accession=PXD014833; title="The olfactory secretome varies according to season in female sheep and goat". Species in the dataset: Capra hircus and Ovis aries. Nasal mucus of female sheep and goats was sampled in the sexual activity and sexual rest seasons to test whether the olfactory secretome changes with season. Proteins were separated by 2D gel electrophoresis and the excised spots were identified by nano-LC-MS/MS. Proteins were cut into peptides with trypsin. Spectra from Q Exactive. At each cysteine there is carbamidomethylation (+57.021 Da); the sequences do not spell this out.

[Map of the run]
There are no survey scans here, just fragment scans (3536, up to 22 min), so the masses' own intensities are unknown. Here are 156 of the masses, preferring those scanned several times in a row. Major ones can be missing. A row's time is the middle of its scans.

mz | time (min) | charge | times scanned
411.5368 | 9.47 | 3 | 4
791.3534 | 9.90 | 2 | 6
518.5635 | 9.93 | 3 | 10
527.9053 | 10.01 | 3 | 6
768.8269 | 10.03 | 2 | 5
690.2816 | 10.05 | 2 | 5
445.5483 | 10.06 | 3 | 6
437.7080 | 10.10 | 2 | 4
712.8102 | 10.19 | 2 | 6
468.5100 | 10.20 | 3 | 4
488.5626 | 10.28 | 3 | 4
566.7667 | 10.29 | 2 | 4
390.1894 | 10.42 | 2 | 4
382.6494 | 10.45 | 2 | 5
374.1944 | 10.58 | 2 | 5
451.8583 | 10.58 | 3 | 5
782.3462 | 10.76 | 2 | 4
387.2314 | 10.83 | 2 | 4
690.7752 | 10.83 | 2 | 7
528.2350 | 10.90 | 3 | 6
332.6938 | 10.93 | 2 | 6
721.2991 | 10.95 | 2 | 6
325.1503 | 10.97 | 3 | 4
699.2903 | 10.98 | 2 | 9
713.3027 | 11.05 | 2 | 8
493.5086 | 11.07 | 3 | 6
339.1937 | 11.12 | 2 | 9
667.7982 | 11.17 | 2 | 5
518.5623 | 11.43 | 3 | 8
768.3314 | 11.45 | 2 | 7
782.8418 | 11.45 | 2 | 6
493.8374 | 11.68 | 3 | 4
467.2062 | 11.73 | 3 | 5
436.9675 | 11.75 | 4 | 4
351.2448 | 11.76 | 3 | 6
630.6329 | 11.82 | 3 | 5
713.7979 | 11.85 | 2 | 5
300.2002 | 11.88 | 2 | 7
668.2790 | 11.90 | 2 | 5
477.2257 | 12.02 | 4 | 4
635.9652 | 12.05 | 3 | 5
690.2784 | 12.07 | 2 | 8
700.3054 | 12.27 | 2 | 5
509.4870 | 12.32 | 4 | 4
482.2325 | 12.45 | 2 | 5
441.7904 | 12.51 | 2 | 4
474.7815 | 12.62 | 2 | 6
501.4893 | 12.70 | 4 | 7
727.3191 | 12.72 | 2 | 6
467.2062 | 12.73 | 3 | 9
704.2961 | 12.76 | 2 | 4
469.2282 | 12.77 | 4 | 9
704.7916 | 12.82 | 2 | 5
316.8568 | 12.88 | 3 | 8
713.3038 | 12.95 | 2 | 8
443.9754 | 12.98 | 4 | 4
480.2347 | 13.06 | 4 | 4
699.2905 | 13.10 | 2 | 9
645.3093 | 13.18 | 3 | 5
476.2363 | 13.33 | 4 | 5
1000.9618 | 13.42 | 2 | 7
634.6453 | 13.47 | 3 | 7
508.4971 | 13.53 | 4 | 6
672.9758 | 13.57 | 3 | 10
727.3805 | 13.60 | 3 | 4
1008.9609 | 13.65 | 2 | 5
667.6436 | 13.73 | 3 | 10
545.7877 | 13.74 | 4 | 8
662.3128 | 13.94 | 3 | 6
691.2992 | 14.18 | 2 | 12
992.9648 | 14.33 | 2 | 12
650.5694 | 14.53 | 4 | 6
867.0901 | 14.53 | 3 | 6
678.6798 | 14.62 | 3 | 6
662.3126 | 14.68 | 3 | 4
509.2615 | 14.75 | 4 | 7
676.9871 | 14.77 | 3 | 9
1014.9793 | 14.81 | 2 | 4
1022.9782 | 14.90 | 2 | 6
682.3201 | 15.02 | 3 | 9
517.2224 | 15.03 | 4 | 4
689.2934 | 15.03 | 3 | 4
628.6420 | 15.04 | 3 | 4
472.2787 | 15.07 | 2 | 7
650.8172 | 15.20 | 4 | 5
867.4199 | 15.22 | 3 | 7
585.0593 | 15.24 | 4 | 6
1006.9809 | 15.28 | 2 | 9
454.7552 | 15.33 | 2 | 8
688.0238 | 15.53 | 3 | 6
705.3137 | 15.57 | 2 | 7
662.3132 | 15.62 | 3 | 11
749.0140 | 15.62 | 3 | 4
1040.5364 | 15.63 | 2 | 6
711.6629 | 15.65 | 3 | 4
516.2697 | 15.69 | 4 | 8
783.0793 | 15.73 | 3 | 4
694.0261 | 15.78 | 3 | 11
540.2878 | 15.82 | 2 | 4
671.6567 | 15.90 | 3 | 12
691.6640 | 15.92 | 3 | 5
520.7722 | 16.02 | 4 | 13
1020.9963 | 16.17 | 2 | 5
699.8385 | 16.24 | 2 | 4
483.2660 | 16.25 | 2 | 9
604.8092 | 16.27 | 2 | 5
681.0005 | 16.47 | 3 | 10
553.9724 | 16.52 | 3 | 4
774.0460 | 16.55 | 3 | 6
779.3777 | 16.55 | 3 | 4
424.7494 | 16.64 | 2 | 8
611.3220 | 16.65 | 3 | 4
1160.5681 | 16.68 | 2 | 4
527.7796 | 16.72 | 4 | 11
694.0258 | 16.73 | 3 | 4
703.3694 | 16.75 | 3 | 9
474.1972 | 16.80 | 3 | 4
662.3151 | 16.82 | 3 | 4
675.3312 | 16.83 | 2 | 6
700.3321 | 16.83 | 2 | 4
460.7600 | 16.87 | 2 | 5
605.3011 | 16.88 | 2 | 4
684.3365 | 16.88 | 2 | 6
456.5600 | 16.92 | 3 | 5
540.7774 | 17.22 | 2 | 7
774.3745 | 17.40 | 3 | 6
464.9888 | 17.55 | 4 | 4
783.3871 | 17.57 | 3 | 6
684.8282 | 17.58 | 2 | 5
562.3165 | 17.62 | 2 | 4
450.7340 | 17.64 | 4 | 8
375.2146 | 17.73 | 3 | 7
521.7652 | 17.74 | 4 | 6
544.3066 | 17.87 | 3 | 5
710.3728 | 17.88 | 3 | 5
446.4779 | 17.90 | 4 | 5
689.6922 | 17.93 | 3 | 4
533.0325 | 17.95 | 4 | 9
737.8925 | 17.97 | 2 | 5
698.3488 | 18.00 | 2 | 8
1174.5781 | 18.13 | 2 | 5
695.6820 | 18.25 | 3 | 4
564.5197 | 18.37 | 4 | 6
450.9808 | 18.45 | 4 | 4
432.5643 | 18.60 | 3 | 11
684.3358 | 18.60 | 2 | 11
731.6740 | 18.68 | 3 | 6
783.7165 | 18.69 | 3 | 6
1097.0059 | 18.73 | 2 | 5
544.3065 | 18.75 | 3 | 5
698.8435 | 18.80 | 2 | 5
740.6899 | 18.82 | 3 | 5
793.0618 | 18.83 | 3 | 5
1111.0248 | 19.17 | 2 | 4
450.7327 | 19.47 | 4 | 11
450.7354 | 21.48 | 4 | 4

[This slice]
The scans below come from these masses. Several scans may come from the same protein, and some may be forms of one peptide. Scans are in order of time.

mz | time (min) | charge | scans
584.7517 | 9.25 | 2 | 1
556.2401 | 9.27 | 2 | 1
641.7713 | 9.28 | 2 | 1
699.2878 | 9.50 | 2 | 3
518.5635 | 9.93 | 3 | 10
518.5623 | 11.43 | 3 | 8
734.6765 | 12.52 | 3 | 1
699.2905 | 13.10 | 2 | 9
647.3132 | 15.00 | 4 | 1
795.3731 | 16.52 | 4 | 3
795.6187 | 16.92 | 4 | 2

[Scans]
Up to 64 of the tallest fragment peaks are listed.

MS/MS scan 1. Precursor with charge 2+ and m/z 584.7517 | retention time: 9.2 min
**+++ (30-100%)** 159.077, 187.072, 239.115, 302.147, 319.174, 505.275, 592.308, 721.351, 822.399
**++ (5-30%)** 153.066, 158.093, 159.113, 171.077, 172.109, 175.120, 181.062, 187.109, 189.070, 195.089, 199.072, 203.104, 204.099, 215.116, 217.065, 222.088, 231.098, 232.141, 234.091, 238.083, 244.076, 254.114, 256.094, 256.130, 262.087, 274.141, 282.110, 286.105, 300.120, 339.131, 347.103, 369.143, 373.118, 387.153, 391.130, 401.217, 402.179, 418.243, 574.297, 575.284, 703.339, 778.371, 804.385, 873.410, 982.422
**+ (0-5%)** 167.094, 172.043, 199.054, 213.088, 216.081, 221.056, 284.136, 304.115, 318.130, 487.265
Peak assignments: y1 175.12, y2 232.14, y3 319.17, y4 418.24, y5 505.28, y6 592.31, y7 721.35, y8 822.40, y9 982.42, b2 187.07, b3 347.10, y1-NH3 158.09, y2-NH3 215.12, y3-NH3 302.15, y4-NH3 401.22, y5-H2O 487.27, y6-H2O 574.30, y6-NH3 575.28, y7-H2O 703.34, y8-H2O 804.39, a2 159.08, internal-SV-CO 159.11, internal-SV 187.11, internal-TE-CO 203.10, internal-TE-H2O 213.09, internal-TE 231.10, internal-CT-CO 234.09, internal-CT-H2O 244.08, internal-SSV-H2O 256.13, internal-CT 262.09, internal-SSV 274.14, internal-ESS-H2O 286.11, internal-TES-H2O 300.12, internal-ESS 304.12, internal-TES 318.13, internal-ECT-H2O 373.12, internal-ECT 391.13
Putative IDs:
#1 GECTESSVSGR (secure)
Protein: Lipocalin/cytosolic fatty-acid binding domain-containing protein (LOC108634314, A0A452FCY4, Capra hircus)

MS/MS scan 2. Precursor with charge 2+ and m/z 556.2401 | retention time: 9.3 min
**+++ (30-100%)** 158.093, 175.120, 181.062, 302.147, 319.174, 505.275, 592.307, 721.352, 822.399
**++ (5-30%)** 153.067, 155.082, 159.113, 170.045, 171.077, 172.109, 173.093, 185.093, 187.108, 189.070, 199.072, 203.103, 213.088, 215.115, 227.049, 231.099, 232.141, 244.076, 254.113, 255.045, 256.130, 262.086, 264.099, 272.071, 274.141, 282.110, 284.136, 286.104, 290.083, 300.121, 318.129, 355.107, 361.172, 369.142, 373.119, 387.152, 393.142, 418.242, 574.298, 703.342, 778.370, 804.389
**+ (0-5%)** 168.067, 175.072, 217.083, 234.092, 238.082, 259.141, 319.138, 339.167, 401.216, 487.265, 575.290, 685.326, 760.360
Against scan 1, the neutral mass is about 57.02 Da lighter. Shared peaks include scan 1's y1, y2, y3, y4, y5, y6, y7 and y8. Shifted by that mass: scan 1's b3 to 290.08 (b2 here).
Peak assignments: y1 175.12, y2 232.14, y3 319.17, y4 418.24, y5 505.28, y6 592.31, y7 721.35, y8 822.40, b2 290.08, y1-NH3 158.09, y2-NH3 215.12, y3-NH3 302.15, y4-NH3 401.22, y5-H2O 487.27, y6-H2O 574.30, y7-H2O 703.34, y8-H2O 804.39, b2-H2O 272.07, b3-H2O 373.12, a2 262.09, internal-SV-CO 159.11, internal-SS 175.07, internal-SV 187.11, internal-ES-H2O 199.07, internal-TE-CO 203.10, internal-TE-H2O 213.09, internal-ES 217.08, internal-TE 231.10, internal-SSV-H2O 256.13, internal-SSV 274.14, internal-TES-H2O 300.12, internal-TES 318.13, internal-SSVS 361.17
Putative IDs:
#1 ECTESSVSGR (secure)
Protein: Lipocalin/cytosolic fatty-acid binding domain-containing protein (LOC108634314, A0A452FCY4, Capra hircus)

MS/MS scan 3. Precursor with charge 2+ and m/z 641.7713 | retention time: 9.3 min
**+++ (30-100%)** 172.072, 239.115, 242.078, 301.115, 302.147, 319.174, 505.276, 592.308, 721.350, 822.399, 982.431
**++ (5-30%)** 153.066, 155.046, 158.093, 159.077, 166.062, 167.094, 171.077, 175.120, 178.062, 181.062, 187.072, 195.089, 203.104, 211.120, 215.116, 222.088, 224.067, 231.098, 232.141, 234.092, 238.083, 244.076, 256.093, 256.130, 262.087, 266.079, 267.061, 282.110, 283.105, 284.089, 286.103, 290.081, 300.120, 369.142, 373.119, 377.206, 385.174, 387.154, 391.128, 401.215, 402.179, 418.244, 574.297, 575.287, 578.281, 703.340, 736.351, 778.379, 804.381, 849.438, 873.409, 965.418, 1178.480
Against scan 1, this peptide measures about 114.04 Da heavier. Shared peaks include scan 1's y2, y3, y4, y5, y6, y7, y8 and y9. Shifted by that mass: that scan's b2 to 301.12 (b3 here).
Peak assignments: y1 175.12, y2 232.14, y3 319.17, y4 418.24, y5 505.28, y6 592.31, y7 721.35, y8 822.40, y9 982.43, b2 172.07, b3 301.12, y1-NH3 158.09, y2-NH3 215.12, y3-NH3 302.15, y4-NH3 401.22, y6-H2O 574.30, y6-NH3 575.29, y7-H2O 703.34, y8-H2O 804.38, b2-NH3 155.05, b3-H2O 283.11, b3-NH3 284.09, internal-GE-CO 159.08, internal-GE 187.07, internal-TE-CO 203.10, internal-TE 231.10, internal-CT-CO 234.09, internal-CT-H2O 244.08, internal-CT 262.09, internal-EC 290.08, internal-ECT-H2O 373.12, internal-ECT 391.13
Putative IDs:
#1 NGECTESSVSGR (secure)
Protein: Lipocalin/cytosolic fatty-acid binding domain-containing protein (LOC108634314, A0A452FCY4, Capra hircus)

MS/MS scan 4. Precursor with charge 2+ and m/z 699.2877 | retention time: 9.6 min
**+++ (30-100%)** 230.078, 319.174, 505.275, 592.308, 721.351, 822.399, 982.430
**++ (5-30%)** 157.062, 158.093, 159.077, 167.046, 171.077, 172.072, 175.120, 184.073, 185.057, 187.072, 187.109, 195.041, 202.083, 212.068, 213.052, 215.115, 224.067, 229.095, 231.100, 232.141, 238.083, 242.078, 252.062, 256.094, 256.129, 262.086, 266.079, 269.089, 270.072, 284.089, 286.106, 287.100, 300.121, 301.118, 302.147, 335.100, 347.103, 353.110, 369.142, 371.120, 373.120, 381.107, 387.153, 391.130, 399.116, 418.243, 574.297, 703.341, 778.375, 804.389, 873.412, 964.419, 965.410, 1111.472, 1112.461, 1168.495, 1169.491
Relative to scan 3, the neutral mass is about 115.03 Da heavier. The peaks in common include that scan's y2, y3, y4, y5, y6, y7, y8 and y9. Moved by the same mass: scan 3's b2 to 287.10 (b3 here).
Peak assignments: y1 175.12, y2 232.14, y3 319.17, y4 418.24, y5 505.28, y6 592.31, y7 721.35, y8 822.40, y9 982.43, y10 1111.47, y11 1168.50, b2 230.08, b3 287.10, y1-NH3 158.09, y2-NH3 215.12, y3-NH3 302.15, y6-H2O 574.30, y7-H2O 703.34, y8-H2O 804.39, y9-H2O 964.42, y9-NH3 965.41, b2-H2O 212.07, b2-NH3 213.05, b3-H2O 269.09, b3-NH3 270.07, b4-NH3 399.12, a2 202.08, internal-GE-CO 159.08, internal-GE 187.07, internal-SV 187.11, internal-TE 231.10, internal-CT 262.09, internal-GEC 347.10, internal-ECT-H2O 373.12, internal-ECT 391.13, y11 isotope 1169.49
Putative IDs:
#1 NN(+0.98)GECTESSVSGR (probable)
#2 N(+0.98)NGECTESSVSGR (outside chance)
Protein: Lipocalin/cytosolic fatty-acid binding domain-containing protein (LOC108634314, A0A452FCY4, Capra hircus)

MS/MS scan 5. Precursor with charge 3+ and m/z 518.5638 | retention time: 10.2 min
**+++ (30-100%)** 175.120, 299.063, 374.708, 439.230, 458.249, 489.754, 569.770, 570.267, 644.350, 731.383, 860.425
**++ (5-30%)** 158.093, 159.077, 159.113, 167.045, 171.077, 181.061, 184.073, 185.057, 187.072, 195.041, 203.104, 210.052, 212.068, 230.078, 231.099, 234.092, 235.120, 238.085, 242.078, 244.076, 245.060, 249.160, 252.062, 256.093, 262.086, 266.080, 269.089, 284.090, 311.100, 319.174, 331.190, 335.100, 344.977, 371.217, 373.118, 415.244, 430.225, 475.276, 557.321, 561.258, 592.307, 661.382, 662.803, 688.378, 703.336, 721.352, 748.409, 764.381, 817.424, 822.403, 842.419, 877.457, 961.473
Relative to scan 4, this peptide measures about 156.11 Da heavier. Shared peaks include scan 4's b2 and y1. Shifted by that mass: scan 4's y3 to 475.28 (y4 here), y5 to 661.38 (y6 here), y6 to 748.41 (y7 here), y7 to 877.46 (y8 here).
Peak assignments: y1 175.12, y4 475.28, y6 661.38, y6 2+ 331.19, y7 748.41, y7 2+ 374.71, y8 877.46, y8 2+ 439.23, y9 2+ 489.75, y10 2+ 569.77, y12 2+ 662.80, b2 230.08, y1-NH3 158.09, y3-NH3 371.22, y4-NH3 458.25, y5-NH3 557.32, y6-NH3 644.35, y7-NH3 731.38, y8-NH3 860.43, y8-H2O 2+ 430.23, y9-NH3 961.47, y10-NH3 2+ 561.26, b2-H2O 212.07, b3-H2O 269.09, internal-GE-CO 159.08, internal-GE 187.07, internal-TE-CO 203.10, internal-TE 231.10, internal-CT-CO 234.09, internal-CT-H2O 244.08, internal-CT 262.09, y10 2+ isotope 570.27
Putative IDs:
#1 NN(+0.98)GECTESSVSGRR (uncertain)
#2 N(+0.98)NGECTESSVSGRR (outside chance)
#3 NNGECTESSVSGRR selected as M+1 (outside chance)
Protein: Lipocalin/cytosolic fatty-acid binding domain-containing protein (LOC108634314, A0A452FCY4, Capra hircus)

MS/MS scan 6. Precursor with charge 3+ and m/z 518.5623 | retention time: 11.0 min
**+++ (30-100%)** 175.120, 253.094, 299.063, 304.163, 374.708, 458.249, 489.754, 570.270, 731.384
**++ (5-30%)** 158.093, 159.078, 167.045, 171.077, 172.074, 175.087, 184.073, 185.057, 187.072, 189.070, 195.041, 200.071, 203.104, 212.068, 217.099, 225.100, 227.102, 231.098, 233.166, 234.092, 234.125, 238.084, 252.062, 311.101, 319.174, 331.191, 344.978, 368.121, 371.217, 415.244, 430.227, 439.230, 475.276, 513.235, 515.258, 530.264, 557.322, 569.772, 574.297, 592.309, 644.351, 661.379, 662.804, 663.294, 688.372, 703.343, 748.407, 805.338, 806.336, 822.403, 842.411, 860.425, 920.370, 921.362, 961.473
Peak assignments: y1 175.12, y4 475.28, y6 661.38, y6 2+ 331.19, y7 748.41, y7 2+ 374.71, y8 2+ 439.23, y9 2+ 489.75, y10 2+ 569.77, y12 2+ 662.80, y1-NH3 158.09, y3-NH3 371.22, y4-NH3 458.25, y5-NH3 557.32, y6-NH3 644.35, y7-NH3 731.38, y8-NH3 860.43, y8-H2O 2+ 430.23, y9-NH3 961.47, b2-NH3 212.07, internal-GE-CO 159.08, internal-NG 172.07, internal-GE 187.07, internal-TE-CO 203.10, internal-TE 231.10, y10 2+ isotope 570.27
Putative IDs:
#1 NNGECTESSVSGRR selected as M+1 (uncertain)
#2 NN(+0.98)GECTESSVSGRR (outside chance)
#3 N(+0.98)NGECTESSVSGRR (outside chance)
Protein: Lipocalin/cytosolic fatty-acid binding domain-containing protein (LOC108634314, A0A452FCY4, Capra hircus)

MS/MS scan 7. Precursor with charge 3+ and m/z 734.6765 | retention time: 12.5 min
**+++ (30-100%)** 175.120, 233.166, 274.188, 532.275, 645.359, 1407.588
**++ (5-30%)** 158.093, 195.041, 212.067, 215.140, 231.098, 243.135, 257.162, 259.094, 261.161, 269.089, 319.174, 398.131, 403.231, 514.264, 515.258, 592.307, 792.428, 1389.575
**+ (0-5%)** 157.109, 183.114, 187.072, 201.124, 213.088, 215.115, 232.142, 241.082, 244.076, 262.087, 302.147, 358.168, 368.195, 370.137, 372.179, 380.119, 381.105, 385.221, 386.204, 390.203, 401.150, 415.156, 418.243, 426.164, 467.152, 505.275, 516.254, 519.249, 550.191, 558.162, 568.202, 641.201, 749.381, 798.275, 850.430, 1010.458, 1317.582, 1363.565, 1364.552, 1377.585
Compared with scan 3, the neutral mass is about 919.48 Da heavier. Shared peaks include scan 3's y1, y2, y3, y4, y5 and y6.
Peak assignments: y1 175.12, y2 232.14, y3 319.17, y4 418.24, y5 505.28, y6 592.31, y1-H2O 157.11, y1-NH3 158.09, y2-NH3 215.12, y3-NH3 302.15
Putative IDs:
#1 FHFFVKNNGECTESSVSGR (probable)
Protein: Lipocalin/cytosolic fatty-acid binding domain-containing protein (LOC108634314, A0A452FCY4, Capra hircus)

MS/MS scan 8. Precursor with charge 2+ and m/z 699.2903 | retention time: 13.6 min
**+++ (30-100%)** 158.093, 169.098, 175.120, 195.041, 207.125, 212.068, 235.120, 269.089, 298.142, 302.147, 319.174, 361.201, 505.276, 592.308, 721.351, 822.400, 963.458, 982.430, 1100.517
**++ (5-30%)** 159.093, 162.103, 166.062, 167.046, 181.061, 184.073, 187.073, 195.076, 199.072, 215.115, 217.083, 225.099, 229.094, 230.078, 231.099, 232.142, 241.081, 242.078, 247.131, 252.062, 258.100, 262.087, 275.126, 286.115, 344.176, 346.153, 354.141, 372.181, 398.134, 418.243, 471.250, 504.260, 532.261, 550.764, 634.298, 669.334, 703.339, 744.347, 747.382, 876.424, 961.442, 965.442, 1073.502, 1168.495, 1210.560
Peak assignments: y1 175.12, y2 232.14, y3 319.17, y4 418.24, y5 505.28, y6 592.31, y7 721.35, y8 822.40, y9 982.43, y11 1168.50, b2 229.09, b3 286.12, y1-NH3 158.09, y2-NH3 215.12, y3-NH3 302.15, y7-H2O 703.34, b2-NH3 212.07, b3-NH3 269.09, b4-NH3 398.13, internal-GE 187.07, internal-ES-H2O 199.07, internal-ES 217.08, internal-TE 231.10, internal-CT 262.09
Putative IDs:
#1 NNGECTESSVSGR selected as M+1 (secure)
Protein: Lipocalin/cytosolic fatty-acid binding domain-containing protein (LOC108634314, A0A452FCY4, Capra hircus)

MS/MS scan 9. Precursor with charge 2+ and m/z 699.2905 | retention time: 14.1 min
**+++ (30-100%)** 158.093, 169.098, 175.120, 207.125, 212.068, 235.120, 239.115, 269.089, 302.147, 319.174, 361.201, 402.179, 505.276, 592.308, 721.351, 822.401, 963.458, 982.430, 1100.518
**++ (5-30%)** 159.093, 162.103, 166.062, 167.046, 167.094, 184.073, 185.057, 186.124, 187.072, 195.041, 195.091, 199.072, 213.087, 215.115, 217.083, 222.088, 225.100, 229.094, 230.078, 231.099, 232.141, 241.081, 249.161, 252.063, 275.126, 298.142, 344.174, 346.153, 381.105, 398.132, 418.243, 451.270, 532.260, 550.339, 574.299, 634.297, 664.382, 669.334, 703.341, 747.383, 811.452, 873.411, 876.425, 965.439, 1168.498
Peak assignments: y1 175.12, y2 232.14, y3 319.17, y4 418.24, y5 505.28, y6 592.31, y7 721.35, y8 822.40, y9 982.43, y11 1168.50, b2 229.09, y1-NH3 158.09, y2-NH3 215.12, y3-NH3 302.15, y6-H2O 574.30, y7-H2O 703.34, b2-NH3 212.07, b3-NH3 269.09, b4-NH3 398.13, internal-GE 187.07, internal-ES-H2O 199.07, internal-TE-H2O 213.09, internal-ES 217.08, internal-TE 231.10
Putative IDs:
#1 NNGECTESSVSGR selected as M+1 (probable)
#2 NN(+0.98)GECTESSVSGR (outside chance)
Protein: Lipocalin/cytosolic fatty-acid binding domain-containing protein (LOC108634314, A0A452FCY4, Capra hircus)

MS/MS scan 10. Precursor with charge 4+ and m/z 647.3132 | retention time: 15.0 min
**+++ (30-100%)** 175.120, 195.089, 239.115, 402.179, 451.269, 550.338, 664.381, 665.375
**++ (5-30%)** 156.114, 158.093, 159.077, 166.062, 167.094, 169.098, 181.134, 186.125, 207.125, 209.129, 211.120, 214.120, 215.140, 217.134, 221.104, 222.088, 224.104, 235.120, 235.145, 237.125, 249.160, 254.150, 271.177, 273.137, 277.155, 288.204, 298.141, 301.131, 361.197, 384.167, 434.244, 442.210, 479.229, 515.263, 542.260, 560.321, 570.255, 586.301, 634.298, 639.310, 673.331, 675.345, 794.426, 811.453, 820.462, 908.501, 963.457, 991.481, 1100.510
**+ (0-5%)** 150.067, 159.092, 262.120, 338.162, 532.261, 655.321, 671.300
Peak assignments: y1 175.12, y2 288.20, y3 451.27, y4 550.34, y5 664.38, y6 811.45, y7 908.50, b2 239.12, b3 402.18, b4 515.26, b5 586.30, b6 673.33, y1-NH3 158.09, y2-NH3 271.18, y3-NH3 434.24, y6-NH3 794.43, y9-NH3 2+ 532.26, b2-H2O 221.10, b3-H2O 384.17, b6-H2O 655.32, b9-H2O 2+ 479.23, a2 211.12, internal-AS 159.08, internal-NV-CO 186.13, internal-NV 214.12, internal-YI-CO 249.16, internal-FN 262.12, internal-HY-CO 273.14, internal-YI 277.16, internal-HY 301.13
Putative IDs:
#1 THYIASSNTDKTGEN(+0.98)GPFNVYLR selected as M+1 (favoured)
#2 THYIASSNTDKTGENGPFNVYLR selected as M+2 (outside chance)
#3 THYIASSN(+0.98)TDKTGENGPFNVYLR selected as M+1 (outside chance)
Protein: Lipocalin/cytosolic fatty-acid binding domain-containing protein (LOC108634314, A0A452FCY4, Capra hircus)

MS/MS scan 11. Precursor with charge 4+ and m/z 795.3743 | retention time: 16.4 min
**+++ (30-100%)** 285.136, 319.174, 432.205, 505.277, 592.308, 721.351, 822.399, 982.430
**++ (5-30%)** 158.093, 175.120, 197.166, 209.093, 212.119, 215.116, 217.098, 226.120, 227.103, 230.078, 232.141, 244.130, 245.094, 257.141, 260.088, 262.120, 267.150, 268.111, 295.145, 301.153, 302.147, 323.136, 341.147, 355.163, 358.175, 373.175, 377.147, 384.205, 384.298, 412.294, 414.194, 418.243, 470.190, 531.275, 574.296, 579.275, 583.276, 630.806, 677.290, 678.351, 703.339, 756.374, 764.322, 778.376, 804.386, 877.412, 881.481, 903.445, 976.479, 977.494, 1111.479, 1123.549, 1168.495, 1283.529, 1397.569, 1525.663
Compared with scan 4, this peptide measures about 1780.91 Da heavier. The peaks in common include that scan's y4, y5, y6, y7, y8, y9, y10 and y11.
Peak assignments: y1 175.12, y2 232.14, y3 319.17, y4 418.24, y5 505.28, y6 592.31, y7 721.35, y8 822.40, y9 982.43, y10 1111.48, y11 1168.50, y12 1283.53, y13 1397.57, y14 1525.66, b2 262.12, b3 377.15, b6 677.29, b7 764.32, b8 877.41, b9 976.48, b10 1123.55, b11 2+ 630.81, y1-NH3 158.09, y2-NH3 215.12, y3-NH3 302.15, y6-H2O 574.30, y7-H2O 703.34, y8-H2O 804.39, b2-NH3 245.09, internal-ND 230.08, internal-DK 244.13, internal-FH-CO 257.14, internal-GDS 260.09, internal-FF-CO 267.15, internal-FH 285.14, internal-FF 295.15, internal-DKG 301.15, internal-NDK 358.18, internal-GDSL 373.18, internal-VFH 384.21, internal-FHF 432.21, internal-VFHF 531.28, internal-FHFF 579.28
Putative IDs:
#1 FNDKGDSLVFHFFVKNN(+0.98)GECTESSVSGR (probable)
Protein: Lipocalin/cytosolic fatty-acid binding domain-containing protein (LOC108634314, A0A452FCY4, Capra hircus)

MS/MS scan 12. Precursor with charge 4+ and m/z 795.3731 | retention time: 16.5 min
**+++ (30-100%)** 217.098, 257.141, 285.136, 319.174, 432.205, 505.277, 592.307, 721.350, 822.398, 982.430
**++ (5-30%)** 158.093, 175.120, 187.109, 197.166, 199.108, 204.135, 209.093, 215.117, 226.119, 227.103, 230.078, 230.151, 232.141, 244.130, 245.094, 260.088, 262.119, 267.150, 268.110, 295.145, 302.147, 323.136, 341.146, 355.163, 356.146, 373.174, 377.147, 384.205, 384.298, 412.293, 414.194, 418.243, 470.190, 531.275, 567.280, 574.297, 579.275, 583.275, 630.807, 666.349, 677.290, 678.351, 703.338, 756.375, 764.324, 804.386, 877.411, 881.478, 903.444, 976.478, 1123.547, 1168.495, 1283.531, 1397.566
The same precursor as scan 11 and at about the same time. The peaks in common include scan 11's y5, y6, y7, y8, y9, y11, y12 and y13.
Peak assignments: y1 175.12, y2 232.14, y3 319.17, y4 418.24, y5 505.28, y6 592.31, y7 721.35, y8 822.40, y9 982.43, y11 1168.50, y12 1283.53, y13 1397.57, b2 262.12, b3 377.15, b6 677.29, b7 764.32, b8 877.41, b9 976.48, b10 1123.55, b11 2+ 630.81, y1-NH3 158.09, y2-NH3 215.12, y3-NH3 302.15, y6-H2O 574.30, y7-H2O 703.34, y8-H2O 804.39, b2-NH3 245.09, internal-SV 187.11, internal-ND 230.08, internal-DK 244.13, internal-FH-CO 257.14, internal-GDS 260.09, internal-FF-CO 267.15, internal-FH 285.14, internal-FF 295.15, internal-GDSL 373.17, internal-VFH 384.21, internal-FHF 432.21, internal-VFHF 531.28, internal-FHFF 579.28
Putative IDs:
#1 FNDKGDSLVFHFFVKNN(+0.98)GECTESSVSGR (probable)
Protein: Lipocalin/cytosolic fatty-acid binding domain-containing protein (LOC108634314, A0A452FCY4, Capra hircus)

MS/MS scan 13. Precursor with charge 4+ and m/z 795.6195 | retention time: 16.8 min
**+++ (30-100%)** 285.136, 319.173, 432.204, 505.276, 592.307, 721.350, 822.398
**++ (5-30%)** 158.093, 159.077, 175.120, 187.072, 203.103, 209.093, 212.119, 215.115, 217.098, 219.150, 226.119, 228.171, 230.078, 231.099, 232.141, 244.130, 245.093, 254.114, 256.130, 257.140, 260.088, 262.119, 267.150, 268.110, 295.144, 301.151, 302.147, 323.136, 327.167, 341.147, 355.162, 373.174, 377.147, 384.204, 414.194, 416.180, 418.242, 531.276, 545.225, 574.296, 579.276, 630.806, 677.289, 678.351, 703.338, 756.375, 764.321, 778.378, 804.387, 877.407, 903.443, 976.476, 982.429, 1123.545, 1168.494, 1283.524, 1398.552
Peak assignments: y1 175.12, y2 232.14, y3 319.17, y4 418.24, y5 505.28, y6 592.31, y7 721.35, y8 822.40, y9 982.43, y11 1168.49, y12 1283.52, b2 262.12, b3 377.15, b6 677.29, b7 764.32, b8 877.41, b9 976.48, b10 1123.55, b11 2+ 630.81, y1-NH3 158.09, y2-NH3 215.12, y3-NH3 302.15, y6-H2O 574.30, y7-H2O 703.34, y8-H2O 804.39, b2-NH3 245.09, internal-GE-CO 159.08, internal-GE 187.07, internal-TE-CO 203.10, internal-VK 228.17, internal-ND 230.08, internal-TE 231.10, internal-DK 244.13, internal-FH-CO 257.14, internal-GDS 260.09, internal-FF-CO 267.15, internal-FH 285.14, internal-FF 295.14, internal-DKG 301.15, internal-GDSL 373.17, internal-VFH 384.20, internal-DKGD 416.18, internal-FHF 432.20, internal-VFHF 531.28, internal-FHFF 579.28
Putative IDs:
#1 FNDKGDSLVFHFFVKNN(+0.98)GECTESSVSGR selected as M+1 (probable)
Protein: Lipocalin/cytosolic fatty-acid binding domain-containing protein (LOC108634314, A0A452FCY4, Capra hircus)

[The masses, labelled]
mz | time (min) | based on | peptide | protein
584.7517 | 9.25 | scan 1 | GECTESSVSGR | Lipocalin/cytosolic fatty-acid binding domain-containing protein (A0A452FCY4)
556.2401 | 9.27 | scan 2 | ECTESSVSGR | Lipocalin/cytosolic fatty-acid binding domain-containing protein (A0A452FCY4)
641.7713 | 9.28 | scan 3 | NGECTESSVSGR | Lipocalin/cytosolic fatty-acid binding domain-containing protein (A0A452FCY4)
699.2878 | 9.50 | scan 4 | NN(+0.98)GECTESSVSGR (site uncertain) | Lipocalin/cytosolic fatty-acid binding domain-containing protein (A0A452FCY4)
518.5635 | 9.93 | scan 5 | NN(+0.98)GECTESSVSGRR (uncertain) | Lipocalin/cytosolic fatty-acid binding domain-containing protein (A0A452FCY4)
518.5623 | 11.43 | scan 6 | NNGECTESSVSGRR selected as M+1 (uncertain) | Lipocalin/cytosolic fatty-acid binding domain-containing protein (A0A452FCY4)
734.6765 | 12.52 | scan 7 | FHFFVKNNGECTESSVSGR | Lipocalin/cytosolic fatty-acid binding domain-containing protein (A0A452FCY4)
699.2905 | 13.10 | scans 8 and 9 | NNGECTESSVSGR selected as M+1 | Lipocalin/cytosolic fatty-acid binding domain-containing protein (A0A452FCY4)
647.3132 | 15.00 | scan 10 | THYIASSNTDKTGEN(+0.98)GPFNVYLR selected as M+1 (uncertain) | Lipocalin/cytosolic fatty-acid binding domain-containing protein (A0A452FCY4)
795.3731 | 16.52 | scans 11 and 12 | FNDKGDSLVFHFFVKNN(+0.98)GECTESSVSGR | Lipocalin/cytosolic fatty-acid binding domain-containing protein (A0A452FCY4)
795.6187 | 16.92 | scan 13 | FNDKGDSLVFHFFVKNN(+0.98)GECTESSVSGR selected as M+1 | Lipocalin/cytosolic fatty-acid binding domain-containing protein (A0A452FCY4)

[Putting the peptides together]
- Scans 1, 2, 3, 4, 5, 6, 7, 8, 9, 10, 11, 12 and 13: 8 peptides of Lipocalin/cytosolic fatty-acid binding domain-containing protein (LOC108634314, A0A452FCY4, Capra hircus). These scans cover residues 39-61 and 65-93 of its 179 residues.